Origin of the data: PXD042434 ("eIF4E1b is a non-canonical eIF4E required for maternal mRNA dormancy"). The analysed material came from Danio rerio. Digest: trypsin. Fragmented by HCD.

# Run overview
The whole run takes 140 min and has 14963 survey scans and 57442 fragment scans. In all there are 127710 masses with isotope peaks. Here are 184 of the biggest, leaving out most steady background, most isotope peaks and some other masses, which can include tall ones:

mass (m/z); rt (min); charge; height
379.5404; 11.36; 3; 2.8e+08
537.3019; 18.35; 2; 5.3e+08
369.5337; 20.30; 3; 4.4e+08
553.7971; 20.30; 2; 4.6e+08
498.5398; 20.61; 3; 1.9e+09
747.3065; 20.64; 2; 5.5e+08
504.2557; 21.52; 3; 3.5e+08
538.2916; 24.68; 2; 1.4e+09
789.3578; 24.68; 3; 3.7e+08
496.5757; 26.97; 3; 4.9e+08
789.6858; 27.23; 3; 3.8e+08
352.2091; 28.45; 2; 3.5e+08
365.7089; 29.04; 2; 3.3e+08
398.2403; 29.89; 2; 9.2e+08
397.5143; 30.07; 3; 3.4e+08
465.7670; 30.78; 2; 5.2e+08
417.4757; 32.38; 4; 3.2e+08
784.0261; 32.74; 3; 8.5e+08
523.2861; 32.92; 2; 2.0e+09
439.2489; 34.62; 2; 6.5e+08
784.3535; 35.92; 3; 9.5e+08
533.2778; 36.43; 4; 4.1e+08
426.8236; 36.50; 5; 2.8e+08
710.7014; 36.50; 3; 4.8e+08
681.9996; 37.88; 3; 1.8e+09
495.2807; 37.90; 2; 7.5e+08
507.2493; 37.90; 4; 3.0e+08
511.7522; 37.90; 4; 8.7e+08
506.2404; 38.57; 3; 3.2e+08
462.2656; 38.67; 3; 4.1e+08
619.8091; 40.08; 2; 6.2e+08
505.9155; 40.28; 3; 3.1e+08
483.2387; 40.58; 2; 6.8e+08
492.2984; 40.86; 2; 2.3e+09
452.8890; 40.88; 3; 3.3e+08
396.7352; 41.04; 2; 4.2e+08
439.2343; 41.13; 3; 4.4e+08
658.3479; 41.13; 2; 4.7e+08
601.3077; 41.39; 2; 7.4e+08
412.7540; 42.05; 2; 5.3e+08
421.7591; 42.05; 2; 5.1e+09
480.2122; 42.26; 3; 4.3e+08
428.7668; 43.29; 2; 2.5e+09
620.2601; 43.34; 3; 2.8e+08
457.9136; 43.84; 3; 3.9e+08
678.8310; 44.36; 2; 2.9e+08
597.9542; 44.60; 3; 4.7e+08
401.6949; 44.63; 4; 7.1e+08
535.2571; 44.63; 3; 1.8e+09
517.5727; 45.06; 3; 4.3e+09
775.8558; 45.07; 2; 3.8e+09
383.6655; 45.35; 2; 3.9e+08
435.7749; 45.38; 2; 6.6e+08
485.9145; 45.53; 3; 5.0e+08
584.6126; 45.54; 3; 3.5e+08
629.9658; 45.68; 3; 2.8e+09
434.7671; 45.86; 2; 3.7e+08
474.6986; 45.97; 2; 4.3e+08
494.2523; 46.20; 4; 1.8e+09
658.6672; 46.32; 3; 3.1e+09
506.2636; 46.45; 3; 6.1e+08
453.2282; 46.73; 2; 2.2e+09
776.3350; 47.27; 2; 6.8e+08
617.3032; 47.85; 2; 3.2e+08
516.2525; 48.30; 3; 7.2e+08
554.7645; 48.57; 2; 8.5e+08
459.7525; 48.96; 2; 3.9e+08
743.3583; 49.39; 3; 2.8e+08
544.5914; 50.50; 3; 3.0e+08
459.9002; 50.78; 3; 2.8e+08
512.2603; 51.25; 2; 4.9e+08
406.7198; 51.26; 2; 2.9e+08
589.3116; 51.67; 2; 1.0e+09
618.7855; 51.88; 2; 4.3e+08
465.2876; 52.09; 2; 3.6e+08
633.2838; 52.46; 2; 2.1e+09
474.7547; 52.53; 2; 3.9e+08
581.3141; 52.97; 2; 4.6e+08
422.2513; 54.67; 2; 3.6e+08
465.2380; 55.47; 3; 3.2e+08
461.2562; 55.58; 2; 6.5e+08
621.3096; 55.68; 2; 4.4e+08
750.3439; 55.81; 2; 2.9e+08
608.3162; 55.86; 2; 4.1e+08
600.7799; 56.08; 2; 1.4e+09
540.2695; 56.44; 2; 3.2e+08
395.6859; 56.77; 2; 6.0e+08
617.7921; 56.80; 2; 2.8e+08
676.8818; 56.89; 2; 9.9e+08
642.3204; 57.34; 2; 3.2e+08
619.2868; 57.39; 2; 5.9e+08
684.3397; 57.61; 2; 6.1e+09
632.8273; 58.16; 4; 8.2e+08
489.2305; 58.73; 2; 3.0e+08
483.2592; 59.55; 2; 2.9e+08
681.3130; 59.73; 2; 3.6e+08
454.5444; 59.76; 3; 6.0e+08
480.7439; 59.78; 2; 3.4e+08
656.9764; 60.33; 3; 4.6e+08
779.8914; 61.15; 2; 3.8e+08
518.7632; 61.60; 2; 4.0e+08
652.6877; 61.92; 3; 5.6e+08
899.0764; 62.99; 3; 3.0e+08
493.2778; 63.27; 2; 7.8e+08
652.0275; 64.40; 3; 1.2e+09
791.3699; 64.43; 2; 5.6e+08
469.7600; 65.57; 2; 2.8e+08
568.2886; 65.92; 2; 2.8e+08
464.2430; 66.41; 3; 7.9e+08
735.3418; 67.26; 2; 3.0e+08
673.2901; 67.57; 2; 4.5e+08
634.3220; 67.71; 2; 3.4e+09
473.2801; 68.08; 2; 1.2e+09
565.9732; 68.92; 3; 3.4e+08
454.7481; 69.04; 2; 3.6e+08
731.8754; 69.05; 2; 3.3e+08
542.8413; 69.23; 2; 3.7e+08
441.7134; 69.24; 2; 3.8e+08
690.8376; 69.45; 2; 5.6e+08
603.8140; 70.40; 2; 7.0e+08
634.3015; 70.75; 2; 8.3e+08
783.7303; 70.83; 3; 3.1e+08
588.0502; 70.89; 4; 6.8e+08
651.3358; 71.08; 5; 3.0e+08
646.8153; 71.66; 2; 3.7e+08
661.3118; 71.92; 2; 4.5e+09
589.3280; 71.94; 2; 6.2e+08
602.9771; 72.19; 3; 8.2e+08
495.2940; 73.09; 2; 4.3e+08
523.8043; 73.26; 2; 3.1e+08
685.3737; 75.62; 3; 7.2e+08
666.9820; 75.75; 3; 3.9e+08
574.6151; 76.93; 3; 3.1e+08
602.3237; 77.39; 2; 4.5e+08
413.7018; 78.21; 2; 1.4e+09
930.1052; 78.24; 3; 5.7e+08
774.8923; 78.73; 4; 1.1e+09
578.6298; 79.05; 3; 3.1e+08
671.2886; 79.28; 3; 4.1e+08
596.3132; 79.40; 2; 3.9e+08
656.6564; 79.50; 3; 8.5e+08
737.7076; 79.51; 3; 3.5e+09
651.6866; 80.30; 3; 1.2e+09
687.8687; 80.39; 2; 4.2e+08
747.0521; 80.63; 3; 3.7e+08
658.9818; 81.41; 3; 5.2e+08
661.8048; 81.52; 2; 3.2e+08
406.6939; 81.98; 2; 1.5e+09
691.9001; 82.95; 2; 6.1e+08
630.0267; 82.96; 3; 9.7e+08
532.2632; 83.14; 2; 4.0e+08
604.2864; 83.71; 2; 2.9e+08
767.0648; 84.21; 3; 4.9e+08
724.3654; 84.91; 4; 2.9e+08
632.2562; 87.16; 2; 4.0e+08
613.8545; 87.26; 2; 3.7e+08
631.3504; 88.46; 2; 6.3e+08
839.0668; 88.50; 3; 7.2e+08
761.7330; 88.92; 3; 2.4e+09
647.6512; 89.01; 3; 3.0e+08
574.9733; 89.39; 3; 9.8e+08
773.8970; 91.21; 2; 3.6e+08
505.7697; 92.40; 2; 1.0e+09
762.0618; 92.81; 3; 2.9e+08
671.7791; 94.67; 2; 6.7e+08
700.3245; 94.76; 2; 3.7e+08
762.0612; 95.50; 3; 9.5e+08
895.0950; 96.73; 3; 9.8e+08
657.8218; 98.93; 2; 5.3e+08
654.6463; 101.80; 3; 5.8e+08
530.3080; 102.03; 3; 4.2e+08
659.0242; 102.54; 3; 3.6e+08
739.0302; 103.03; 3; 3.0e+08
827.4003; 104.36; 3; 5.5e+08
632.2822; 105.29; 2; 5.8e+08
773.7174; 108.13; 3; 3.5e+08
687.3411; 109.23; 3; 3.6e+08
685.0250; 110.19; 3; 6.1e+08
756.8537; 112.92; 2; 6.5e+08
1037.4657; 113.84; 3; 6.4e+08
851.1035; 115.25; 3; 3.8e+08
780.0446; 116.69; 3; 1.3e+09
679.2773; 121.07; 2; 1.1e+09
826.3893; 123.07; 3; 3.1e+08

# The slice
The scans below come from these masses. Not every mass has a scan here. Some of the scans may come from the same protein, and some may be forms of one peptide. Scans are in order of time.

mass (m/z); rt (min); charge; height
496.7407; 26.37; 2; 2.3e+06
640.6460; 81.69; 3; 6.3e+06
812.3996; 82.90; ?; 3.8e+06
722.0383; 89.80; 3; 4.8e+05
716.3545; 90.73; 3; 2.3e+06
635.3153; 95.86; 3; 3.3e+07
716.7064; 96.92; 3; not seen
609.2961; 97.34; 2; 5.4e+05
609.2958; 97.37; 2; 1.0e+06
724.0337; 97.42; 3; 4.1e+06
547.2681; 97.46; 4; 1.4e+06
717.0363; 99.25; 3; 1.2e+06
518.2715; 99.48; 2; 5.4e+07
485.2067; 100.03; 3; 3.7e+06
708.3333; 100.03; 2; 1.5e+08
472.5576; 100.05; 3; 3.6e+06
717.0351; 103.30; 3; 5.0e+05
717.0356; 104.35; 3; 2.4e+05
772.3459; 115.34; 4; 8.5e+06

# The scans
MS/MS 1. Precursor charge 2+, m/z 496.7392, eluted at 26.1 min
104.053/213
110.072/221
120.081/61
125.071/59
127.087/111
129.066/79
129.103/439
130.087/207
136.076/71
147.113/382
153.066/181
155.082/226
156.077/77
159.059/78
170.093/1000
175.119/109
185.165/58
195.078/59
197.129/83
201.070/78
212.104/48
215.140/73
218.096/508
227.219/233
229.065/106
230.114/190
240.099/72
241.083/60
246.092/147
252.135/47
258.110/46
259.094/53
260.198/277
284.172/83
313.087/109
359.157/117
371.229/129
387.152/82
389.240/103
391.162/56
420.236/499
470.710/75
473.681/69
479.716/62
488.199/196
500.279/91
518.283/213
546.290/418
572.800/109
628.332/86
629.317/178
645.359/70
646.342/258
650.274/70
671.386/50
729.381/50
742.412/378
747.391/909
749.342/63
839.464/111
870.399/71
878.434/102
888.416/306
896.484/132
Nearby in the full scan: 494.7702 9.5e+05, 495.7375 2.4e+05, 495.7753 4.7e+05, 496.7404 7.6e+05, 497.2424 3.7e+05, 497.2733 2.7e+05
Top candidate: NMTQEELK
Chance of being right: 0.99
From: ELAV-like protein (elavl2, A0A2R8S0A2)
Marked peaks:
104.053,imm(M)
129.103,y1-H2O
130.087,y1-NH3
147.113,y1
218.096,a2
229.065,b2-NH3
246.092,b2
260.198,y2
359.157,int TQE
371.229,y3-H2O
387.152,int QEE
389.240,y3
488.199,int TQEE
518.283,y4
628.332,y5-H2O
629.317,y5-NH3
646.342,y5
729.381,y6-H2O
747.391,y6
878.434,y7

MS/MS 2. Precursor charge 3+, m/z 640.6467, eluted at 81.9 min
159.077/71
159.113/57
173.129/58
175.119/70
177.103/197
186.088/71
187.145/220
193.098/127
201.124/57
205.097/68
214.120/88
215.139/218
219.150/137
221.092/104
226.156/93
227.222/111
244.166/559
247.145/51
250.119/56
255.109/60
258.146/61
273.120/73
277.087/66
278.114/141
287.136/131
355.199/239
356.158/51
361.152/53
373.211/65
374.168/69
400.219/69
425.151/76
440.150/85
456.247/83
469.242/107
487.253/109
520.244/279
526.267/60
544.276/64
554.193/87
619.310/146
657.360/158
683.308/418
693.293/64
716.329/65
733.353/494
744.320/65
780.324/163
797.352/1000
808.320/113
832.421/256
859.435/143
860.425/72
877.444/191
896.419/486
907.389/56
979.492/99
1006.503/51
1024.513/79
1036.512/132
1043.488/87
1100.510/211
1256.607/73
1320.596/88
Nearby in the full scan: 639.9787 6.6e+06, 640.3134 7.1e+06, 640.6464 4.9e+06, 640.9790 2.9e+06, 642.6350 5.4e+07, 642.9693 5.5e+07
Top candidate: ITGQSLGYGFVNYM[Oxidation]EPK
Chance of being right: 0.99
From: ELAV-like protein (elavl2, A0A2R8S0A2)
Marked peaks:
159.077,int TG
173.129,int SL-CO
177.103,int GF-CO
186.088,int GQ
187.145,a2
193.098,int GY-CO
201.124,int SL
205.097,int GF
214.120,int VN
215.139,b2
219.150,int FV-CO
221.092,int GY
226.156,y2-H2O
244.166,y2
247.145,int FV
250.119,int NY-CO
255.109,int GQS-H2O
258.146,int SLG
273.120,int GQS
277.087,int M[Oxidation]E
278.114,int NY
287.136,int TGQ
355.199,y3-H2O
373.211,y3
374.168,int TGQS
400.219,b4
425.151,int NYM[Oxidation]
440.150,int YM[Oxidation]E
456.247,y4-CH4SO
469.242,b5-H2O
487.253,b5
520.244,y4
554.193,int NYM[Oxidation]E
619.310,y5-CH4SO
657.360,b7
683.308,y5
733.353,y6-CH4SO
780.324,y6-NH3
797.352,y6
832.421,y7-CH4SO
859.435,b9-H2O
860.425,b9-NH3
877.444,b9
896.419,y7
979.492,y8-CH4SO
1006.503,b10-H2O
1024.513,b10
1036.512,y9-CH4SO
1043.488,y8
1100.510,y9
1320.596,y11

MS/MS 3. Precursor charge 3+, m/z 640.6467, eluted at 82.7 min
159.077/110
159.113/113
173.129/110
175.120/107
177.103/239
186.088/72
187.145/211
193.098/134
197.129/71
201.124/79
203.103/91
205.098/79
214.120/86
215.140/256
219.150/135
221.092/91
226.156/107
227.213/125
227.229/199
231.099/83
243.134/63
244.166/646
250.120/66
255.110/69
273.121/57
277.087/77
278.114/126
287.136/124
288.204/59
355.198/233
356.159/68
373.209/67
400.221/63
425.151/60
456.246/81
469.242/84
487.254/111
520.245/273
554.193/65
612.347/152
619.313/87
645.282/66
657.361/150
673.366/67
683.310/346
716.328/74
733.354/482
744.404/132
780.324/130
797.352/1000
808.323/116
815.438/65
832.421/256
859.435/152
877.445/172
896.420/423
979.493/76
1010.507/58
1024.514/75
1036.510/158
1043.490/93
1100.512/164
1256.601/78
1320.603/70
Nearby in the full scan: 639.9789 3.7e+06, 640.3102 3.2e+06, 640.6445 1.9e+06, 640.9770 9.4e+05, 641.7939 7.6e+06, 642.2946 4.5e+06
The same precursor as scan 2. The peaks in common include that scan's y3, y4, y5, y6, y7, y8, y9 and y11.
Top candidate: ITGQSLGYGFVNYM[Oxidation]EPK
Chance of being right: 0.99
From: ELAV-like protein (elavl2, A0A2R8S0A2)
Marked peaks:
159.077,int TG
173.129,int SL-CO
177.103,int GF-CO
186.088,int GQ
187.145,a2
193.098,int GY-CO
197.129,b2-H2O
201.124,int SL
205.098,int GF
214.120,int VN
215.140,b2
221.092,int GY
226.156,y2-H2O
244.166,y2
250.120,int NY-CO
255.110,int GQS-H2O
273.121,int GQS
277.087,int M[Oxidation]E
278.114,int NY
287.136,int TGQ
355.198,y3-H2O
373.209,y3
400.221,b4
425.151,int NYM[Oxidation]
456.246,y4-CH4SO
469.242,b5-H2O
487.254,b5
520.245,y4
554.193,int NYM[Oxidation]E
619.313,y5-CH4SO
657.361,b7
683.310,y5
733.354,y6-CH4SO
780.324,y6-NH3
797.352,y6
832.421,y7-CH4SO
859.435,b9-H2O
877.445,b9
896.420,y7
979.493,y8-CH4SO
1024.514,b10
1036.510,y9-CH4SO
1043.490,y8
1100.512,y9
1256.601,y11-CH4SO
1320.603,y11

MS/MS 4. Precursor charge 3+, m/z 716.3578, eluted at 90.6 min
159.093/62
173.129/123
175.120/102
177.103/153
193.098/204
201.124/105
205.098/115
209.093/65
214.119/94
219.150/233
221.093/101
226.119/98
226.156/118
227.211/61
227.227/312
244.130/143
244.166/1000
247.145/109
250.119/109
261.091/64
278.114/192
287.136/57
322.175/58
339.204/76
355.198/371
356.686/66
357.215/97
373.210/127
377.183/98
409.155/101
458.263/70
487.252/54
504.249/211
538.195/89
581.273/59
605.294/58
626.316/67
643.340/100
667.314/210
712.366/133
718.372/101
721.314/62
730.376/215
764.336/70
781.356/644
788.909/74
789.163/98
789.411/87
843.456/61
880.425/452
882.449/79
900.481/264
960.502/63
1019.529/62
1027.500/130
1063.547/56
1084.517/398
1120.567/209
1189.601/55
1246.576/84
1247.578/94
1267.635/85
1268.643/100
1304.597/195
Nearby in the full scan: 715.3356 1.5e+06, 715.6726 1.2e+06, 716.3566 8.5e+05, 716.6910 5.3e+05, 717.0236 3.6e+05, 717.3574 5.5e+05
Top candidate: DKITGQSLGYGFVNYMEPK
Chance of being right: 0.99
From: ELAV-like protein (elavl2, A0A2R8S0A2)
Marked peaks:
173.129,int SL-CO
177.103,int GF-CO
193.098,int GY-CO
201.124,int SL
205.098,int GF
214.119,int VN
219.150,int FV-CO
221.093,int GY
226.119,b2-H2O
226.156,y2-H2O
244.130,b2
244.166,y2
247.145,int FV
250.119,int NY-CO
261.091,int ME
278.114,int NY
287.136,int TGQ
322.175,b6++
339.204,b3-H2O
355.198,y3-H2O
356.686,b7-H2O++
357.215,b3
373.210,y3
377.183,int VNY
409.155,int NYM
458.263,b4
504.249,y4
538.195,int NYME
626.316,b6-NH3
643.340,b6
667.314,y5
712.366,b7-H2O
730.376,b7
764.336,y6-NH3
781.356,y6
843.456,b8
880.425,y7
900.481,b9
1027.500,y8
1063.547,b10
1084.517,y9
1120.567,b11
1247.578,y10
1267.635,b12
1268.643,b12 13C
1304.597,y11

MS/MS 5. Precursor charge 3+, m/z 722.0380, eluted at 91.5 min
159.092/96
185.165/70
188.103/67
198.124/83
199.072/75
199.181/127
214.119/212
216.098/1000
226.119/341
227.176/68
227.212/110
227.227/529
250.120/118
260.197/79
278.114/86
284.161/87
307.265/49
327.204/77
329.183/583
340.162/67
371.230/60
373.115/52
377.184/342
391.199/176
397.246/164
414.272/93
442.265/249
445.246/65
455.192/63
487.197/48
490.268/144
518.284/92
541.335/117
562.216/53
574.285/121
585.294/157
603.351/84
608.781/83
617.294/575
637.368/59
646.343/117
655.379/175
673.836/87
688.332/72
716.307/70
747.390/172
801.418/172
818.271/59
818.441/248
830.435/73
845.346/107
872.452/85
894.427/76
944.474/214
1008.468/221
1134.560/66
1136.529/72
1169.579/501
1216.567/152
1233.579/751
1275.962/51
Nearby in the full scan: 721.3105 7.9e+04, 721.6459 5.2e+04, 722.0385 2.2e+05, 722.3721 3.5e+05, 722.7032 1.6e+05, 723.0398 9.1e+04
Against scan 1, this peptide measures about 1171.63 Da heavier. Shared peaks include scan 1's y2, y4, y5 and y6.
Top candidate: TNLIVNYLPQNM[Oxidation]TQEELK
Chance of being right: 0.99
From: ELAV-like protein (elavl2, A0A2R8S0A2)
Marked peaks:
188.103,a2
198.124,int PQ-CO
199.072,b2-NH3
199.181,int LI-CO
214.119,int VN
216.098,b2
226.119,int PQ
227.176,int LI
250.120,int NY-CO
260.197,y2
278.114,int NY
327.204,int IVN
329.183,b3
340.162,int PQN
371.230,y3-H2O
377.184,int VNY
391.199,int NYL
414.272,a4
442.265,b4
487.197,int PQNM[Oxidation]
490.268,int IVNY
518.284,y4
541.335,b5
585.294,y10-CH4SO++
608.781,y10-NH3++
617.294,y10++
637.368,b6-H2O
646.343,y5
655.379,b6
673.836,y11++
716.307,int PQNM[Oxidation]TQ
747.390,y6
801.418,b7-NH3
818.441,b7
894.427,y7
944.474,y8-CH4SO
1008.468,y8
1136.529,y9
1169.579,y10-CH4SO
1233.579,y10

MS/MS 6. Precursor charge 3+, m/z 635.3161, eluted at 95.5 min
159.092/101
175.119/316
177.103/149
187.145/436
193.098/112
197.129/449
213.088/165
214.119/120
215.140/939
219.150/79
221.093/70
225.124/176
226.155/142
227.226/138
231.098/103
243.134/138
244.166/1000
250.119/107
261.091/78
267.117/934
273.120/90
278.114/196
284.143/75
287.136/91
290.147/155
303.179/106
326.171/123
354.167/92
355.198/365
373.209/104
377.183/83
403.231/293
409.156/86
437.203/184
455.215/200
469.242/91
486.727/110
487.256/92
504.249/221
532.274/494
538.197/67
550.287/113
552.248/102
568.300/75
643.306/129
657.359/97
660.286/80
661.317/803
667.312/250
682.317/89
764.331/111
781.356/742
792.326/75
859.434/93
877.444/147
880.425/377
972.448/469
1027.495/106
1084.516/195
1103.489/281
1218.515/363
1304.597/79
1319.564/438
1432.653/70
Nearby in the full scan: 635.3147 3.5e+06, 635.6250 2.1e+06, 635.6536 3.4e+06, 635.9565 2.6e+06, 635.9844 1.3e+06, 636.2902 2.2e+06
Relative to scan 2, this peptide measures about 15.99 Da lighter. Shared peaks include that scan's b2, b5, b7, b9, y2 and y3. Moved by the same mass: that scan's y4 to 504.249, y5 to 667.312, y6 to 781.356, y7 to 880.425, y8 to 1027.495.
Top candidate: ITGQSLGYGFVNYMEPK
Chance of being right: 0.99
From: ELAV-like protein (elavl2, A0A2R8S0A2)
Marked peaks:
187.145,a2
193.098,int GY-CO
197.129,b2-H2O
214.119,int VN
215.140,b2
221.093,int GY
226.155,y2-H2O
244.166,y2
250.119,int NY-CO
261.091,int ME
273.120,int GQS
278.114,int NY
287.136,int TGQ
355.198,y3-H2O
373.209,y3
377.183,int VNY
409.156,int NYM
469.242,b5-H2O
487.256,b5
504.249,y4
538.197,int NYME
657.359,b7
667.312,y5
764.331,y6-NH3
781.356,y6
859.434,b9-H2O
877.444,b9
880.425,y7
1027.495,y8
1084.516,y9
1304.597,y11

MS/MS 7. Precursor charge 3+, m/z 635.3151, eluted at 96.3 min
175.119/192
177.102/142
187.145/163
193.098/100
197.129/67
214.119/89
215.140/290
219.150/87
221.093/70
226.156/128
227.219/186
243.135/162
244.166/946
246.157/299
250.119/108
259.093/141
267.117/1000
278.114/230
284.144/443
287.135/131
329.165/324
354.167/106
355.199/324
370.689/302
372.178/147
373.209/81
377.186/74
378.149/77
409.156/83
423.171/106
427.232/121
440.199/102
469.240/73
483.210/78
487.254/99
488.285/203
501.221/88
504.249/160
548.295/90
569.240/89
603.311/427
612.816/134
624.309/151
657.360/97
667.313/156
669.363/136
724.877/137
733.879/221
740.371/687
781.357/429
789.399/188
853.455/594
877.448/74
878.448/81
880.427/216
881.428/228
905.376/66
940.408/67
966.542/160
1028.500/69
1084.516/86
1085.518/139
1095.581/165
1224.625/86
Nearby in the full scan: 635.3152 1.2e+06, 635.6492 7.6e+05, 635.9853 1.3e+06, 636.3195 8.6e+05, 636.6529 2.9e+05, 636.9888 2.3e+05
Same precursor as scan 6. Recurring here: scan 6's b9, y2, y3, y4, y5, y6, y7 and y9.
Top candidate: ITGQSLGYGFVNYMEPK
Chance of being right: 0.99
From: ELAV-like protein (elavl2, A0A2R8S0A2)
Marked peaks:
187.145,a2
197.129,b2-H2O
215.140,b2
226.156,y2-H2O
244.166,y2
278.114,int GYG
287.135,int TGQ
355.199,y3-H2O
373.209,y3
377.186,int VNY
409.156,int NYM
469.240,b5-H2O
487.254,b5
504.249,y4
657.360,b7
667.313,y5
781.357,y6
877.448,b9
878.448,b9 13C
880.427,y7
881.428,y7 13C
1084.516,y9

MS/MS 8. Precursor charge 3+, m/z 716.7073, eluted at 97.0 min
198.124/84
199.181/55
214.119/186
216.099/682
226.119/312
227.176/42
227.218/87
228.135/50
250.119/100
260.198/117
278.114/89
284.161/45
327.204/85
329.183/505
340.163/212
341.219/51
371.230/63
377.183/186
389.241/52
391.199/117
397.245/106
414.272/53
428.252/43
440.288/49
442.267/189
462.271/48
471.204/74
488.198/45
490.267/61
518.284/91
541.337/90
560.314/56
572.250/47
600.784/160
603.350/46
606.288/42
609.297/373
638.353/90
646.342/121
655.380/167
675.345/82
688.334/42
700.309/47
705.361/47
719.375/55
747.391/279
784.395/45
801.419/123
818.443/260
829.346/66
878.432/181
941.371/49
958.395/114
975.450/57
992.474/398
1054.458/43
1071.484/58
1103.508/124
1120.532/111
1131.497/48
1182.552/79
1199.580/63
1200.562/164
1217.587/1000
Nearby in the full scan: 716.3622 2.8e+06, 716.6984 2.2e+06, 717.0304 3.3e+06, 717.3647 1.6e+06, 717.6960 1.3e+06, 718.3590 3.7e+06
Compared with scan 5, the neutral mass is about 15.99 Da lighter. The peaks in common include scan 5's b4, b5, b6, b7, y2, y4, y5 and y6. Moved by the same mass, divided by the ion's charge: that scan's y7 to 878.432, y8 to 992.474, y9 to 1120.532, y10 to 1217.587, y10++ to 609.297.
Top candidate: TNLIVNYLPQNMTQEELK
Chance of being right: 0.99
From: ELAV-like protein (elavl2, A0A2R8S0A2)
Marked peaks:
198.124,int PQ-CO
199.181,int LI-CO
214.119,int VN
216.099,b2
226.119,int PQ
227.176,int LI
228.135,int NL
250.119,int NY-CO
260.198,y2
278.114,int NY
327.204,int IVN
329.183,b3
340.163,int PQN
341.219,int NLI
371.230,y3-H2O
377.183,int VNY
389.241,y3
391.199,int NYL
414.272,a4
440.288,int NLIV
442.267,b4
471.204,int PQNM
488.198,int TQEE
490.267,int IVNY
518.284,y4
541.337,b5
572.250,int PQNMT
600.784,y10-NH3++
609.297,y10++
638.353,b6-NH3
646.342,y5
655.380,b6
700.309,int PQNMTQ
747.391,y6
801.419,b7-NH3
818.443,b7
878.432,y7
975.450,y8-NH3
992.474,y8
1103.508,y9-NH3
1120.532,y9
1199.580,y10-H2O
1200.562,y10-NH3
1217.587,y10

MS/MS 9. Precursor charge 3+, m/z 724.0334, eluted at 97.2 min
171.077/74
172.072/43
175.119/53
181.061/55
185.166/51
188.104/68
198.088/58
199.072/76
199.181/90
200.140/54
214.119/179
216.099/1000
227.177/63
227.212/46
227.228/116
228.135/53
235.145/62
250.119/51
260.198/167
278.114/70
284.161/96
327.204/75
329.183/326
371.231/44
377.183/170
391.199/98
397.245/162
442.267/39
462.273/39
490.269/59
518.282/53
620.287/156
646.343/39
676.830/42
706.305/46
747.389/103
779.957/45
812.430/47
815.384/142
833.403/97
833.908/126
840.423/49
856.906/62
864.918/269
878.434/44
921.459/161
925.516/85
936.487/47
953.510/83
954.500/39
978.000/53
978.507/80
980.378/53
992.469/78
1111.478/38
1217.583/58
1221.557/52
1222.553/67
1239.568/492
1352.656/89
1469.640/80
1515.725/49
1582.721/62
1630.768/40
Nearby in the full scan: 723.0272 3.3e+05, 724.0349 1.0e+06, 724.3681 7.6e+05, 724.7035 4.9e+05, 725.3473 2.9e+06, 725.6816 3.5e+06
Top candidate: unidentified

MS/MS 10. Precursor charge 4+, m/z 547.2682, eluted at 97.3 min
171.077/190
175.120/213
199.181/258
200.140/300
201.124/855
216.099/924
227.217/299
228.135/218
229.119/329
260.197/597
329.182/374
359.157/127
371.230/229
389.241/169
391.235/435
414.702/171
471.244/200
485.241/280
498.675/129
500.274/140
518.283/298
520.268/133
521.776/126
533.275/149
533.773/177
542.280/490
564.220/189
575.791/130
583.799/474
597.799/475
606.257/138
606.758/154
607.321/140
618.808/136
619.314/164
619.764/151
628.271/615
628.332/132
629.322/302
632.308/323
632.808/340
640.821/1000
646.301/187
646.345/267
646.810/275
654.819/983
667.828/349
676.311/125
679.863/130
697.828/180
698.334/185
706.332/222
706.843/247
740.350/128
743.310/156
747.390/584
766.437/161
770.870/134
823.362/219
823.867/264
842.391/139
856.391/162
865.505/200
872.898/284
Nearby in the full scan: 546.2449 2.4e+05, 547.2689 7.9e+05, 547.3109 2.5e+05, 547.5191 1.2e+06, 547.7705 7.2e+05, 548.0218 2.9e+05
Top candidate: unknown

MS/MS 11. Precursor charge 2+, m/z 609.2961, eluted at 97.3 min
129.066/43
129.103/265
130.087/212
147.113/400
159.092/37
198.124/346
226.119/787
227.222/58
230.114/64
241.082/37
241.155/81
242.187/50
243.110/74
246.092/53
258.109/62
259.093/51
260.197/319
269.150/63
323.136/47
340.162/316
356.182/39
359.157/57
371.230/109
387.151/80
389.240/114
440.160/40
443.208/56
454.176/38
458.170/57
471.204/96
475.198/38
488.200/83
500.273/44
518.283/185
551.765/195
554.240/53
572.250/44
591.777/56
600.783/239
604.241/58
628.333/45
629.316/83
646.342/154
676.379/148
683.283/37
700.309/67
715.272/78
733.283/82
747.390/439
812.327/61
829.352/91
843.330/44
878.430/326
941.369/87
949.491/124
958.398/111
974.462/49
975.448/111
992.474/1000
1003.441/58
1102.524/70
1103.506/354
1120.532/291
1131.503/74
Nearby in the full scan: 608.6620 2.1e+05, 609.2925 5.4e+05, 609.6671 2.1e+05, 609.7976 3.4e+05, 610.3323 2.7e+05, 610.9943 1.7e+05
Compared with scan 1, this peptide measures about 225.11 Da heavier. Recurring here: that scan's y1, y2, y3, y4, y5, y6 and y7. Moved by the same mass: scan 1's b2 to 471.204 (b4 here).
Top candidate: PQNMTQEELK
Chance of being right: 0.99
From: ELAV-like protein (elavl2, A0A2R8S0A2)
Marked peaks:
129.103,y1-H2O
130.087,y1-NH3
147.113,y1
198.124,a2
226.119,b2
230.114,int TQ
241.082,int EE-H2O
242.187,y2-H2O
243.110,int QN
246.092,int NM
258.109,int QE
259.093,int EE
260.197,y2
323.136,b3-NH3
340.162,b3
359.157,int TQE
371.230,y3-H2O
387.151,int QEE
389.240,y3
443.208,a4
454.176,b4-NH3
471.204,b4
475.198,int QNMT
488.200,int TQEE
500.273,y4-H2O
518.283,y4
551.765,y9-H2O++
554.240,b5-H2O
572.250,b5
600.783,precursor-NH3++
628.333,y5-H2O
629.316,y5-NH3
646.342,y5
683.283,b6-NH3
700.309,b6
747.390,y6
812.327,b7-NH3
829.352,b7
878.430,y7
941.369,b8-NH3
958.398,b8
974.462,y8-H2O
975.448,y8-NH3
992.474,y8
1102.524,y9-H2O
1103.506,y9-NH3
1120.532,y9

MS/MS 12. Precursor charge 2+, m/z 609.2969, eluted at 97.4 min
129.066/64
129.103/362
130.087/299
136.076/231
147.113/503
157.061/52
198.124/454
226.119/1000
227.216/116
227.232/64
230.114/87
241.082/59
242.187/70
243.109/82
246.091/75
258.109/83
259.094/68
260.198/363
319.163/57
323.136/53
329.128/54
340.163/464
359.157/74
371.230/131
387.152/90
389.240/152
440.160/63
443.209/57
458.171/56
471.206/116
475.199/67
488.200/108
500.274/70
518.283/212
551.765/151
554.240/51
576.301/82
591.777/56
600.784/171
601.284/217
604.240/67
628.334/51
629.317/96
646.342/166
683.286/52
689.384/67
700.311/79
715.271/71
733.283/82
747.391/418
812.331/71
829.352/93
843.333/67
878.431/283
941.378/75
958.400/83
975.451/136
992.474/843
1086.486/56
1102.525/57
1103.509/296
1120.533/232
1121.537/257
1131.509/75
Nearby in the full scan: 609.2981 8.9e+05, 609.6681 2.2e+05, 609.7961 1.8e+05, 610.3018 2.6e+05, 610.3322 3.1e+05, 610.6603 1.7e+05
The same precursor as scan 11 and at about the same time. Recurring here: scan 11's y2, y3, y4, y5, y6, y7, y8 and y9.
Top candidate: PQNMTQEELK
Chance of being right: 0.99
From: ELAV-like protein (elavl2, A0A2R8S0A2)
Marked peaks:
129.103,y1-H2O
130.087,y1-NH3
147.113,y1
198.124,a2
226.119,b2
230.114,int TQ
241.082,int EE-H2O
242.187,y2-H2O
243.109,int QN
246.091,int NM
258.109,int QE
259.094,int EE
260.198,y2
323.136,b3-NH3
340.163,b3
359.157,int TQE
371.230,y3-H2O
387.152,int QEE
389.240,y3
443.209,a4
471.206,b4
475.199,int QNMT
488.200,int TQEE
500.274,y4-H2O
518.283,y4
551.765,y9-H2O++
554.240,b5-H2O
600.784,precursor-NH3++
601.284,precursor-NH3++ 13C
628.334,y5-H2O
629.317,y5-NH3
646.342,y5
683.286,b6-NH3
700.311,b6
747.391,y6
812.331,b7-NH3
829.352,b7
878.431,y7
941.378,b8-NH3
958.400,b8
975.451,y8-NH3
992.474,y8
1102.525,y9-H2O
1103.509,y9-NH3
1120.533,y9
1121.537,y9 13C

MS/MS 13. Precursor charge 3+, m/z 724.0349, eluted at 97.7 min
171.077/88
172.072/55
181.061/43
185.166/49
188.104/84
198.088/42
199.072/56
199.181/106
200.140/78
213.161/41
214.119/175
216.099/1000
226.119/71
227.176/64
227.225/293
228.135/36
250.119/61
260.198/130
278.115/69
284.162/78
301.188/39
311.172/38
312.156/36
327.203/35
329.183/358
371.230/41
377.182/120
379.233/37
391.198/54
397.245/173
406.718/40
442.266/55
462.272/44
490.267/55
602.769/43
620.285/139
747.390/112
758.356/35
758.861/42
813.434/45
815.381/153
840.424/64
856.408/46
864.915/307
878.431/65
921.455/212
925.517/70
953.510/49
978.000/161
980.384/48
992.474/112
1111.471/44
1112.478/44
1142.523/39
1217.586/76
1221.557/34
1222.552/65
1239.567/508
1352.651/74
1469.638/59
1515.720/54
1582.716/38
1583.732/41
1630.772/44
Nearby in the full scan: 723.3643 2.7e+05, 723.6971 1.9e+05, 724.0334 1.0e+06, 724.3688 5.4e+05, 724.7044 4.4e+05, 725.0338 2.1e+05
Top candidate: unknown

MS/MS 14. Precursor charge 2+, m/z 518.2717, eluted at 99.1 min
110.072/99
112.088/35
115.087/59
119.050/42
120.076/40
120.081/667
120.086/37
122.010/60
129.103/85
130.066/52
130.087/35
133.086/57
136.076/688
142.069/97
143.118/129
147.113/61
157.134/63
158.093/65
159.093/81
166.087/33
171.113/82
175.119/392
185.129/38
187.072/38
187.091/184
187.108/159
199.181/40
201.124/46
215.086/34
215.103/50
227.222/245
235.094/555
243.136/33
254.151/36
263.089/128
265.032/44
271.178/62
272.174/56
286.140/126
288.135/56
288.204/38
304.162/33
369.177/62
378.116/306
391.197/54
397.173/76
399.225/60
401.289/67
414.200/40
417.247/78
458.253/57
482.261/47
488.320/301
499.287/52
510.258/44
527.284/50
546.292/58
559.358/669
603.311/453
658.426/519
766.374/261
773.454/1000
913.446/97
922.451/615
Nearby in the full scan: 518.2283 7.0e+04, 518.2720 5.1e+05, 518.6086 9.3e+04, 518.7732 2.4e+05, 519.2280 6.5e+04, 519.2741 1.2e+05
Top candidate: LC[+45.9877]DVASLLR
Chance of being right: 0.90
From: ELAV-like protein (elavl2, A0A2R8S0A2)
Marked peaks:
112.088,imm(R-NH3)
143.118,int VA-CO
158.093,y1-NH3
171.113,int VA
175.119,y1
187.108,int DV-CO
201.124,int SL
215.103,int DV
235.094,a2
263.089,b2
265.032,int C[+45.9877]D
271.178,y2-NH3
286.140,int DVA
288.204,y2
378.116,b3
401.289,y3
488.320,y4
559.358,y5
658.426,y6
773.454,y7
922.451,y8

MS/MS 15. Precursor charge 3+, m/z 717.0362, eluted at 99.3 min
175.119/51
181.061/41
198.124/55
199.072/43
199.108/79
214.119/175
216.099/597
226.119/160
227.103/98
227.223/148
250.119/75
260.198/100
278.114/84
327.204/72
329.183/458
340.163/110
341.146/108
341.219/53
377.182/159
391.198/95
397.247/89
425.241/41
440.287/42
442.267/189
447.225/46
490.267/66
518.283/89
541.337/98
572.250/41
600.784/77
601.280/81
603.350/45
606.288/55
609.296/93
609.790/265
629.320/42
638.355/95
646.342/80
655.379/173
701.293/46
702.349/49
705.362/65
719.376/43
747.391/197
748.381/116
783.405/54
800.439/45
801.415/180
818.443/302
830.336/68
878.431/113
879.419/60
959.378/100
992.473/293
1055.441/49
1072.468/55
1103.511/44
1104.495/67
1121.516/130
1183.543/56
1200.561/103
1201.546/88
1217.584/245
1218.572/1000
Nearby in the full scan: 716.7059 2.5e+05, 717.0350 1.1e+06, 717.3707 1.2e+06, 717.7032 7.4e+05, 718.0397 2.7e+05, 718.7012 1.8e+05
Against scan 8, this peptide measures about 0.99 Da heavier. The peaks in common include that scan's b6, b7, y2, y4, y5, y6, y7 and y8. Moved by the same mass, divided by the ion's charge: scan 8's y9 to 1121.516, y10 to 1218.572, y10++ to 609.790.
Top candidate: TNLIVNYLPQ[Deamidated]NMTQEELK
Chance of being right: 0.95
From: ELAV-like protein (elavl2, A0A2R8S0A2)
Marked peaks:
199.072,b2-NH3
199.108,int PQ[Deamidated]-CO
214.119,int VN
216.099,b2
227.103,int PQ[Deamidated]
250.119,int NY-CO
260.198,y2
278.114,int NY
327.204,int IVN
329.183,b3
341.146,int PQ[Deamidated]N
341.219,int NLI
377.182,int VNY
391.198,int NYL
425.241,b4-NH3
440.287,int NLIV
442.267,b4
490.267,int IVNY
518.283,y4
541.337,b5
600.784,y10-H2O++
601.280,y10-NH3++
609.790,y10++
629.320,y5-NH3
638.355,b6-NH3
646.342,y5
655.379,b6
701.293,int PQ[Deamidated]NMTQ
747.391,y6
800.439,b7-H2O
801.415,b7-NH3
818.443,b7
878.431,y7
992.473,y8
1103.511,y9-H2O
1104.495,y9-NH3
1121.516,y9
1200.561,y10-H2O
1201.546,y10-NH3
1218.572,y10

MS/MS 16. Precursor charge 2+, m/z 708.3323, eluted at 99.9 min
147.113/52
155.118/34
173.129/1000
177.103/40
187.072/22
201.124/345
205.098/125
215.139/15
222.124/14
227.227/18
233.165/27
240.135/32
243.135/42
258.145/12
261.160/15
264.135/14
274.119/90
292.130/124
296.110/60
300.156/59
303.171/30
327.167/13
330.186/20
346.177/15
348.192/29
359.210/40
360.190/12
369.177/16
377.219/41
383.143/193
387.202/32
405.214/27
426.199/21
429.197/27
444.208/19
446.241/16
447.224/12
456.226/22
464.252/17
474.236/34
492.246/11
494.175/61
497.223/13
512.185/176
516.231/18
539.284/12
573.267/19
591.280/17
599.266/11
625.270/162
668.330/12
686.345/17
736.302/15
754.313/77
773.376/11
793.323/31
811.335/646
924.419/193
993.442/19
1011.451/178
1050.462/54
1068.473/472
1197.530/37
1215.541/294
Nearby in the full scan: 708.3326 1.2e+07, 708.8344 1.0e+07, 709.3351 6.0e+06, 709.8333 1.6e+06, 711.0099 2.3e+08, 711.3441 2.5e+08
Top candidate: SLFGSIGEIESC[+45.9877]K
Chance of being right: 0.90
From: ELAV-like protein (elavl2, A0A2R8S0A2)
Marked peaks:
147.113,y1
173.129,a2
177.103,int FG-CO
187.072,int GE
201.124,b2
205.098,int FG
215.139,int EI-CO
233.165,int LF-CO
240.135,int GSI-H2O
243.135,int EI
258.145,int GSI
261.160,int LF
274.119,int FGS-H2O
292.130,int FGS
296.110,y2
300.156,int IGE
348.192,b3
377.219,a4
383.143,y3
387.202,b4-H2O
405.214,b4
429.197,int GEIE
464.252,a5
474.236,b5-H2O
492.246,b5
494.175,y4-H2O
497.223,y9-H2O++
512.185,y4
599.266,y11-H2O++
625.270,y5
736.302,y6-H2O
754.313,y6
793.323,y7-H2O
811.335,y7
924.419,y8
993.442,y9-H2O
1011.451,y9
1050.462,y10-H2O
1068.473,y10
1197.530,y11-H2O
1215.541,y11

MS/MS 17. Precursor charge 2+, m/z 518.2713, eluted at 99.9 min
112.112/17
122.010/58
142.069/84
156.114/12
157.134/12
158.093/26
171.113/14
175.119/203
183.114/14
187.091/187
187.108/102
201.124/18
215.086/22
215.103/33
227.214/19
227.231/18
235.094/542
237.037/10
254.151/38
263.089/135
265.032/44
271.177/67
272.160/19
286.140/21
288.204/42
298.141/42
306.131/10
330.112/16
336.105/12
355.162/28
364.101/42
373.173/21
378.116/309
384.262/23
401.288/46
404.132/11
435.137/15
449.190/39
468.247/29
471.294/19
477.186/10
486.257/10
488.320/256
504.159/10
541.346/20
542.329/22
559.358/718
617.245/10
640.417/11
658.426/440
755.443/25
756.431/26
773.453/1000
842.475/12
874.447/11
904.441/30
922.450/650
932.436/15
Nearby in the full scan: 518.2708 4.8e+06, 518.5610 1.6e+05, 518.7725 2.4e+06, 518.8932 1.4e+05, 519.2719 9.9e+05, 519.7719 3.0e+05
Same precursor as scan 14. The peaks in common include scan 14's y1, y2, y3, y4, y5, y6, y7 and y8.
Top candidate: LC[+45.9877]DVASLLR
Chance of being right: 0.90
From: ELAV-like protein (elavl2, A0A2R8S0A2)
Marked peaks:
158.093,y1-NH3
171.113,int VA
175.119,y1
183.114,int SL-H2O
187.108,int DV-CO
201.124,int SL
215.103,int DV
235.094,a2
237.037,int C[+45.9877]D-CO
254.151,int ASL-H2O
263.089,b2
265.032,int C[+45.9877]D
271.177,y2-NH3
272.160,int ASL
286.140,int DVA
288.204,y2
364.101,int C[+45.9877]DV
373.173,int DVAS
378.116,b3
384.262,y3-NH3
401.288,y3
435.137,int C[+45.9877]DVA
449.190,a4
471.294,y4-NH3
477.186,b4
488.320,y4
541.346,y5-H2O
542.329,y5-NH3
559.358,y5
617.245,b6-H2O
640.417,y6-H2O
658.426,y6
755.443,y7-H2O
756.431,y7-NH3
773.453,y7
904.441,y8-H2O
922.450,y8

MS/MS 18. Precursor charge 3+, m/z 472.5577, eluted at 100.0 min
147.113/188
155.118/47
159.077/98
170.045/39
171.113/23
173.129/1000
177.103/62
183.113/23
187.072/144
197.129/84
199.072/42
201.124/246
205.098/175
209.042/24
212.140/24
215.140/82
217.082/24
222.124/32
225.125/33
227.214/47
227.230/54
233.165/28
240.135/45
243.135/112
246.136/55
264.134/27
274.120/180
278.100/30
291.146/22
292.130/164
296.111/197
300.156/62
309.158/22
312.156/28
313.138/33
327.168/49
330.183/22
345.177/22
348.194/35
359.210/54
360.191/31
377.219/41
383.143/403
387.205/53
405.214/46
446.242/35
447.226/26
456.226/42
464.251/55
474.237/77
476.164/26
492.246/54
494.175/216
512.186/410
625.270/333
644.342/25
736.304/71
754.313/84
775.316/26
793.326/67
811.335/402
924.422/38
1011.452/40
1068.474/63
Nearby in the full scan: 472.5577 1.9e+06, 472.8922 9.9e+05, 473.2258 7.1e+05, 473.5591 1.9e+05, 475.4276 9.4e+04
The same neutral mass as scan 16, in a different charge state and at about the same time. Recurring here: scan 16's y3, y4, y5, y6, y7, y8, y9 and y10.
Top candidate: SLFGSIGEIESC[+45.9877]K
Chance of being right: 0.90
From: ELAV-like protein (elavl2, A0A2R8S0A2)
Marked peaks:
147.113,y1
159.077,int GE-CO
171.113,int IG
173.129,a2
177.103,int FG-CO
183.113,b2-H2O
187.072,int GE
199.072,int ES-H2O
201.124,b2
205.098,int FG
215.140,int EI-CO
217.082,int ES
225.125,int EI-H2O
243.135,int EI
274.120,int FGS-H2O
278.100,y2-H2O
292.130,int FGS
296.111,y2
300.156,int IGE
313.138,y5++
330.183,b3-H2O
348.194,b3
377.219,a4
383.143,y3
387.205,b4-H2O
405.214,b4
464.251,a5
474.237,b5-H2O
492.246,b5
494.175,y4-H2O
512.186,y4
625.270,y5
644.342,b7-H2O
736.304,y6-H2O
754.313,y6
793.326,y7-H2O
811.335,y7
924.422,y8
1011.452,y9
1068.474,y10

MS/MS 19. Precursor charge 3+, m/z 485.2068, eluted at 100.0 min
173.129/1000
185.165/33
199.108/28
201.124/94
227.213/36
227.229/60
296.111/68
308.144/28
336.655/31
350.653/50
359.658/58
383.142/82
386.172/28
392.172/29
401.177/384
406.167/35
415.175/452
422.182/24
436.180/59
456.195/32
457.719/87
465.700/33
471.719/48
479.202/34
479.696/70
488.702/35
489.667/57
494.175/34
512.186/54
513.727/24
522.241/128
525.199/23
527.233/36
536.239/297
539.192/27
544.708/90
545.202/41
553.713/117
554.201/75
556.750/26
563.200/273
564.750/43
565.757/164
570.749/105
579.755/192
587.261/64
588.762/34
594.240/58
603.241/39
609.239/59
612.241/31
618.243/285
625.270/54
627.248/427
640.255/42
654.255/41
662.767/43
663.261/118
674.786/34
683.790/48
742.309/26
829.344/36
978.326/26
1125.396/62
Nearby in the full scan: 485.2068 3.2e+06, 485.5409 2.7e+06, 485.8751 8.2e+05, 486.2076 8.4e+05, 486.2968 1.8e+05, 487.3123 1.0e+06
Top candidate: SLFGSIGEIESC[Methylthio]K plus a calcium ion in place of two protons (+37.947 Da), site not determined
Chance of being right: 0.40
From: ELAV-like protein (elavl2, A0A2R8S0A2), if the peptide is right
Marked peaks:
173.129,a2
201.124,b2
296.111,y2
383.142,y3
456.195,y12+++
479.202,precursor-H2O+++
494.175,y4-H2O
512.186,y4
525.199,y9++
544.708,y10-H2O++
545.202,y10-NH3++
553.713,y10++
618.243,y11-H2O++
625.270,y5
627.248,y11++
674.786,y12-H2O++
683.790,y12++
829.344,b8

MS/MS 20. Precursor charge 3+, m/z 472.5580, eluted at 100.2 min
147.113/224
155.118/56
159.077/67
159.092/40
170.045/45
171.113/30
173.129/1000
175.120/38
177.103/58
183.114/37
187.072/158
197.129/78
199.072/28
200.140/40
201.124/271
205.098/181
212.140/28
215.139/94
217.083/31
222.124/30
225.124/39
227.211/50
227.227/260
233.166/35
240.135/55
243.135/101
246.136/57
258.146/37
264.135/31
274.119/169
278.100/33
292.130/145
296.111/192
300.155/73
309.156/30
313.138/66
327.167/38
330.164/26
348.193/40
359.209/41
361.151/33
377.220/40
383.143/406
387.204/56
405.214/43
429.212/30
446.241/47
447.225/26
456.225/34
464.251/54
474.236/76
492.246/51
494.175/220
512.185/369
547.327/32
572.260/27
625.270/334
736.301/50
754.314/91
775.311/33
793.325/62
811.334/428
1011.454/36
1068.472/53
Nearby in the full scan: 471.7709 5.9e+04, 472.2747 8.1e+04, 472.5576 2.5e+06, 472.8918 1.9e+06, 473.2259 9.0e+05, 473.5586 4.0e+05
The same precursor as scan 18 and at about the same time. Shared peaks include scan 18's y3, y4, y5, y5++, y6, y7, y9 and y10.
Top candidate: SLFGSIGEIESC[+45.9877]K
Chance of being right: 0.90
From: ELAV-like protein (elavl2, A0A2R8S0A2)
Marked peaks:
147.113,y1
159.077,int GE-CO
171.113,int IG
173.129,a2
177.103,int FG-CO
183.114,b2-H2O
187.072,int GE
199.072,int ES-H2O
201.124,b2
205.098,int FG
215.139,int EI-CO
217.083,int ES
225.124,int EI-H2O
240.135,int GSI-H2O
243.135,int EI
258.146,int GSI
274.119,int FGS-H2O
278.100,y2-H2O
292.130,int FGS
296.111,y2
300.155,int IGE
313.138,y5++
330.164,int IES
348.193,b3
377.220,a4
383.143,y3
387.204,b4-H2O
405.214,b4
464.251,a5
474.236,b5-H2O
492.246,b5
494.175,y4-H2O
512.185,y4
625.270,y5
736.301,y6-H2O
754.314,y6
793.325,y7-H2O
811.334,y7
1011.454,y9
1068.472,y10

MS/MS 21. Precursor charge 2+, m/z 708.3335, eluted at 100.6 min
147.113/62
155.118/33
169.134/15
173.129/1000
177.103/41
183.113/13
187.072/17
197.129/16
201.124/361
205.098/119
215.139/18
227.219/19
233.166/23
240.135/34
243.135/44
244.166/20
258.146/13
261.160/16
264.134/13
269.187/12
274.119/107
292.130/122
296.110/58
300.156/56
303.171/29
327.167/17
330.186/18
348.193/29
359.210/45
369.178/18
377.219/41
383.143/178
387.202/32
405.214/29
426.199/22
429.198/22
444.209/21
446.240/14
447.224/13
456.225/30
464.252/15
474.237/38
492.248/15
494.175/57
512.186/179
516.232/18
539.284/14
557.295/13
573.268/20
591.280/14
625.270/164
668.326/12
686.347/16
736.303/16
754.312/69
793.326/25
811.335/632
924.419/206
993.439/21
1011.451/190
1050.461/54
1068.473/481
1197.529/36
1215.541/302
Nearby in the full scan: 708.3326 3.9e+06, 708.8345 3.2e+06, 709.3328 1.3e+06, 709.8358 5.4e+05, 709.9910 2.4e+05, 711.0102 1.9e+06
Same neutral mass as scan 20, in a different charge state and at about the same time. The peaks in common include that scan's y2, y3, y4, y5, y6, y7, y9 and y10.
Top candidate: SLFGSIGEIESC[+45.9877]K
Chance of being right: 0.90
From: ELAV-like protein (elavl2, A0A2R8S0A2)
Marked peaks:
147.113,y1
173.129,a2
177.103,int FG-CO
183.113,b2-H2O
187.072,int GE
201.124,b2
205.098,int FG
215.139,int EI-CO
233.166,int LF-CO
240.135,int GSI-H2O
243.135,int EI
258.146,int GSI
261.160,int LF
274.119,int FGS-H2O
292.130,int FGS
296.110,y2
300.156,int IGE
330.186,b3-H2O
348.193,b3
377.219,a4
383.143,y3
387.202,b4-H2O
405.214,b4
429.198,int GEIE
464.252,a5
474.237,b5-H2O
492.248,b5
494.175,y4-H2O
512.186,y4
625.270,y5
736.303,y6-H2O
754.312,y6
793.326,y7-H2O
811.335,y7
924.419,y8
993.439,y9-H2O
1011.451,y9
1050.461,y10-H2O
1068.473,y10
1197.529,y11-H2O
1215.541,y11

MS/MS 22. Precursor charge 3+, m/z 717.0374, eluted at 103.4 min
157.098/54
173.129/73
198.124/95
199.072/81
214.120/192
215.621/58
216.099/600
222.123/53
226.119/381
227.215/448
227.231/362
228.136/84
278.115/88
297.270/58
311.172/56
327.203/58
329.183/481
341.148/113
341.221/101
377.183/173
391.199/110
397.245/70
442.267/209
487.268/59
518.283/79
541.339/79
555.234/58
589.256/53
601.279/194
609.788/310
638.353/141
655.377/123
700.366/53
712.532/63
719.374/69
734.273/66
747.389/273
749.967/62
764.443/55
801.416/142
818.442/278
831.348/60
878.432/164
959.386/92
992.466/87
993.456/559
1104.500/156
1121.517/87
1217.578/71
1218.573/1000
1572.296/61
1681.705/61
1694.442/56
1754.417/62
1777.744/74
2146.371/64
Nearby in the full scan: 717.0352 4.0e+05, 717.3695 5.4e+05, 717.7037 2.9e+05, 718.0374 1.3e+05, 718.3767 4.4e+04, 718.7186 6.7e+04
Same precursor as scan 15, but 4 min later. A modification may sit on another residue here, which would move the fragments between the two sites. Recurring here: scan 15's b6, b7, y4, y6, y7, y9, y10 and y10++.
Top candidate: TNLIVNYLPQN[Deamidated]MTQEELK
Chance of being right: 0.95
From: ELAV-like protein (elavl2, A0A2R8S0A2)
Marked peaks:
198.124,int PQ-CO
199.072,b2-NH3
214.120,int VN
216.099,b2
226.119,int PQ
228.136,int NL
278.115,int NY
311.172,b3-H2O
327.203,int IVN
329.183,b3
341.148,int PQN[Deamidated]
341.221,int NLI
377.183,int VNY
391.199,int NYL
442.267,b4
518.283,y4
541.339,b5
601.279,y10-NH3++
609.788,y10++
638.353,b6-NH3
655.377,b6
747.389,y6
801.416,b7-NH3
818.442,b7
878.432,y7
993.456,y8
1104.500,y9-NH3
1121.517,y9
1218.573,y10

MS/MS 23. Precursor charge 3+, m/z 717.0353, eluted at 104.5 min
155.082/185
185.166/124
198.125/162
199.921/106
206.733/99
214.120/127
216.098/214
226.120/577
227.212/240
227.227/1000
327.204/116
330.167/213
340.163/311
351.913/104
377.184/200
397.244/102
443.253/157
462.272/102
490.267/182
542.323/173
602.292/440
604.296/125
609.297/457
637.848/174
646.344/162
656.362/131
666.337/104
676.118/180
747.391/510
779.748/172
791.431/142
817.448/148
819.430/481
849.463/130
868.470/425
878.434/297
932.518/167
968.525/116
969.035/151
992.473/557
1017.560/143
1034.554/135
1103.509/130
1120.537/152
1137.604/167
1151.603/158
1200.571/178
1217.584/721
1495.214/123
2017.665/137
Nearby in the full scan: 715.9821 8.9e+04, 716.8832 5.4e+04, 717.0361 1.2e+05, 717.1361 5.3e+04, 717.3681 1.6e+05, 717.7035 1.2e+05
Same precursor as scan 15, but 5 min later. A modification may sit on another residue here, which would move the fragments between the two sites. Recurring here: scan 15's y5, y6, y7 and y8.
Top candidate: TN[Deamidated]LIVNYLPQNMTQEELK
Chance of being right: 0.70
From: ELAV-like protein (elavl2, A0A2R8S0A2), if the peptide is right
Marked peaks:
327.204,int IVN
330.167,b3
340.163,int PQN
377.184,int VNY
443.253,b4
490.267,int IVNY
542.323,b5
609.297,y10++
646.344,y5
656.362,b6
747.391,y6
791.431,a7
819.430,b7
878.434,y7
932.518,b8
992.473,y8
1103.509,y9-NH3
1120.537,y9
1200.571,y10-NH3
1217.584,y10

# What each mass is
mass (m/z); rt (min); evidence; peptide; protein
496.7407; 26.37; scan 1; NMTQEELK; elavl2
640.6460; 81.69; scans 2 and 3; ITGQSLGYGFVNYM[Oxidation]EPK; elavl2
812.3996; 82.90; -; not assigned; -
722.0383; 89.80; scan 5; TNLIVNYLPQNM[Oxidation]TQEELK; elavl2
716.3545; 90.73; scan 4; DKITGQSLGYGFVNYMEPK; elavl2
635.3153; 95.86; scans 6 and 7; ITGQSLGYGFVNYMEPK; elavl2
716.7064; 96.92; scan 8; TNLIVNYLPQNMTQEELK; elavl2
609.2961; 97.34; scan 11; PQNMTQEELK; elavl2
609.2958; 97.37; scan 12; PQNMTQEELK; elavl2
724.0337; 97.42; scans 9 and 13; not assigned; -
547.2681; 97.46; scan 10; not assigned; -
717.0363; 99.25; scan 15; TNLIVNYLPQ[Deamidated]NMTQEELK; elavl2
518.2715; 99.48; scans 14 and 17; LC[+45.9877]DVASLLR; elavl2
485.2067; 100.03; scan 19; SLFGSIGEIESC[Methylthio]K + a calcium ion in place of two protons (+37.947 Da) (site open) (only a guess); elavl2, if the peptide is right
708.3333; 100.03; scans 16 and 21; SLFGSIGEIESC[+45.9877]K; elavl2
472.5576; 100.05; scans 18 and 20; SLFGSIGEIESC[+45.9877]K; elavl2
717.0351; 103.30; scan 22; TNLIVNYLPQN[Deamidated]MTQEELK; elavl2
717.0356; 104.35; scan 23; TN[Deamidated]LIVNYLPQNMTQEELK (uncertain); elavl2, if the peptide is right
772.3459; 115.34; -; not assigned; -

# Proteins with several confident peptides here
- Scans 1, 2, 3, 4, 5, 6, 7, 8, 11, 12, 14, 15, 16, 17, 18, 20, 21 and 22: 7 peptides of ELAV-like protein (elavl2, A0A2R8S0A2). These scans cover residues 5-13, 68-98 and 102-120 of its 389 residues. Scans 19 and 23 may belong here too.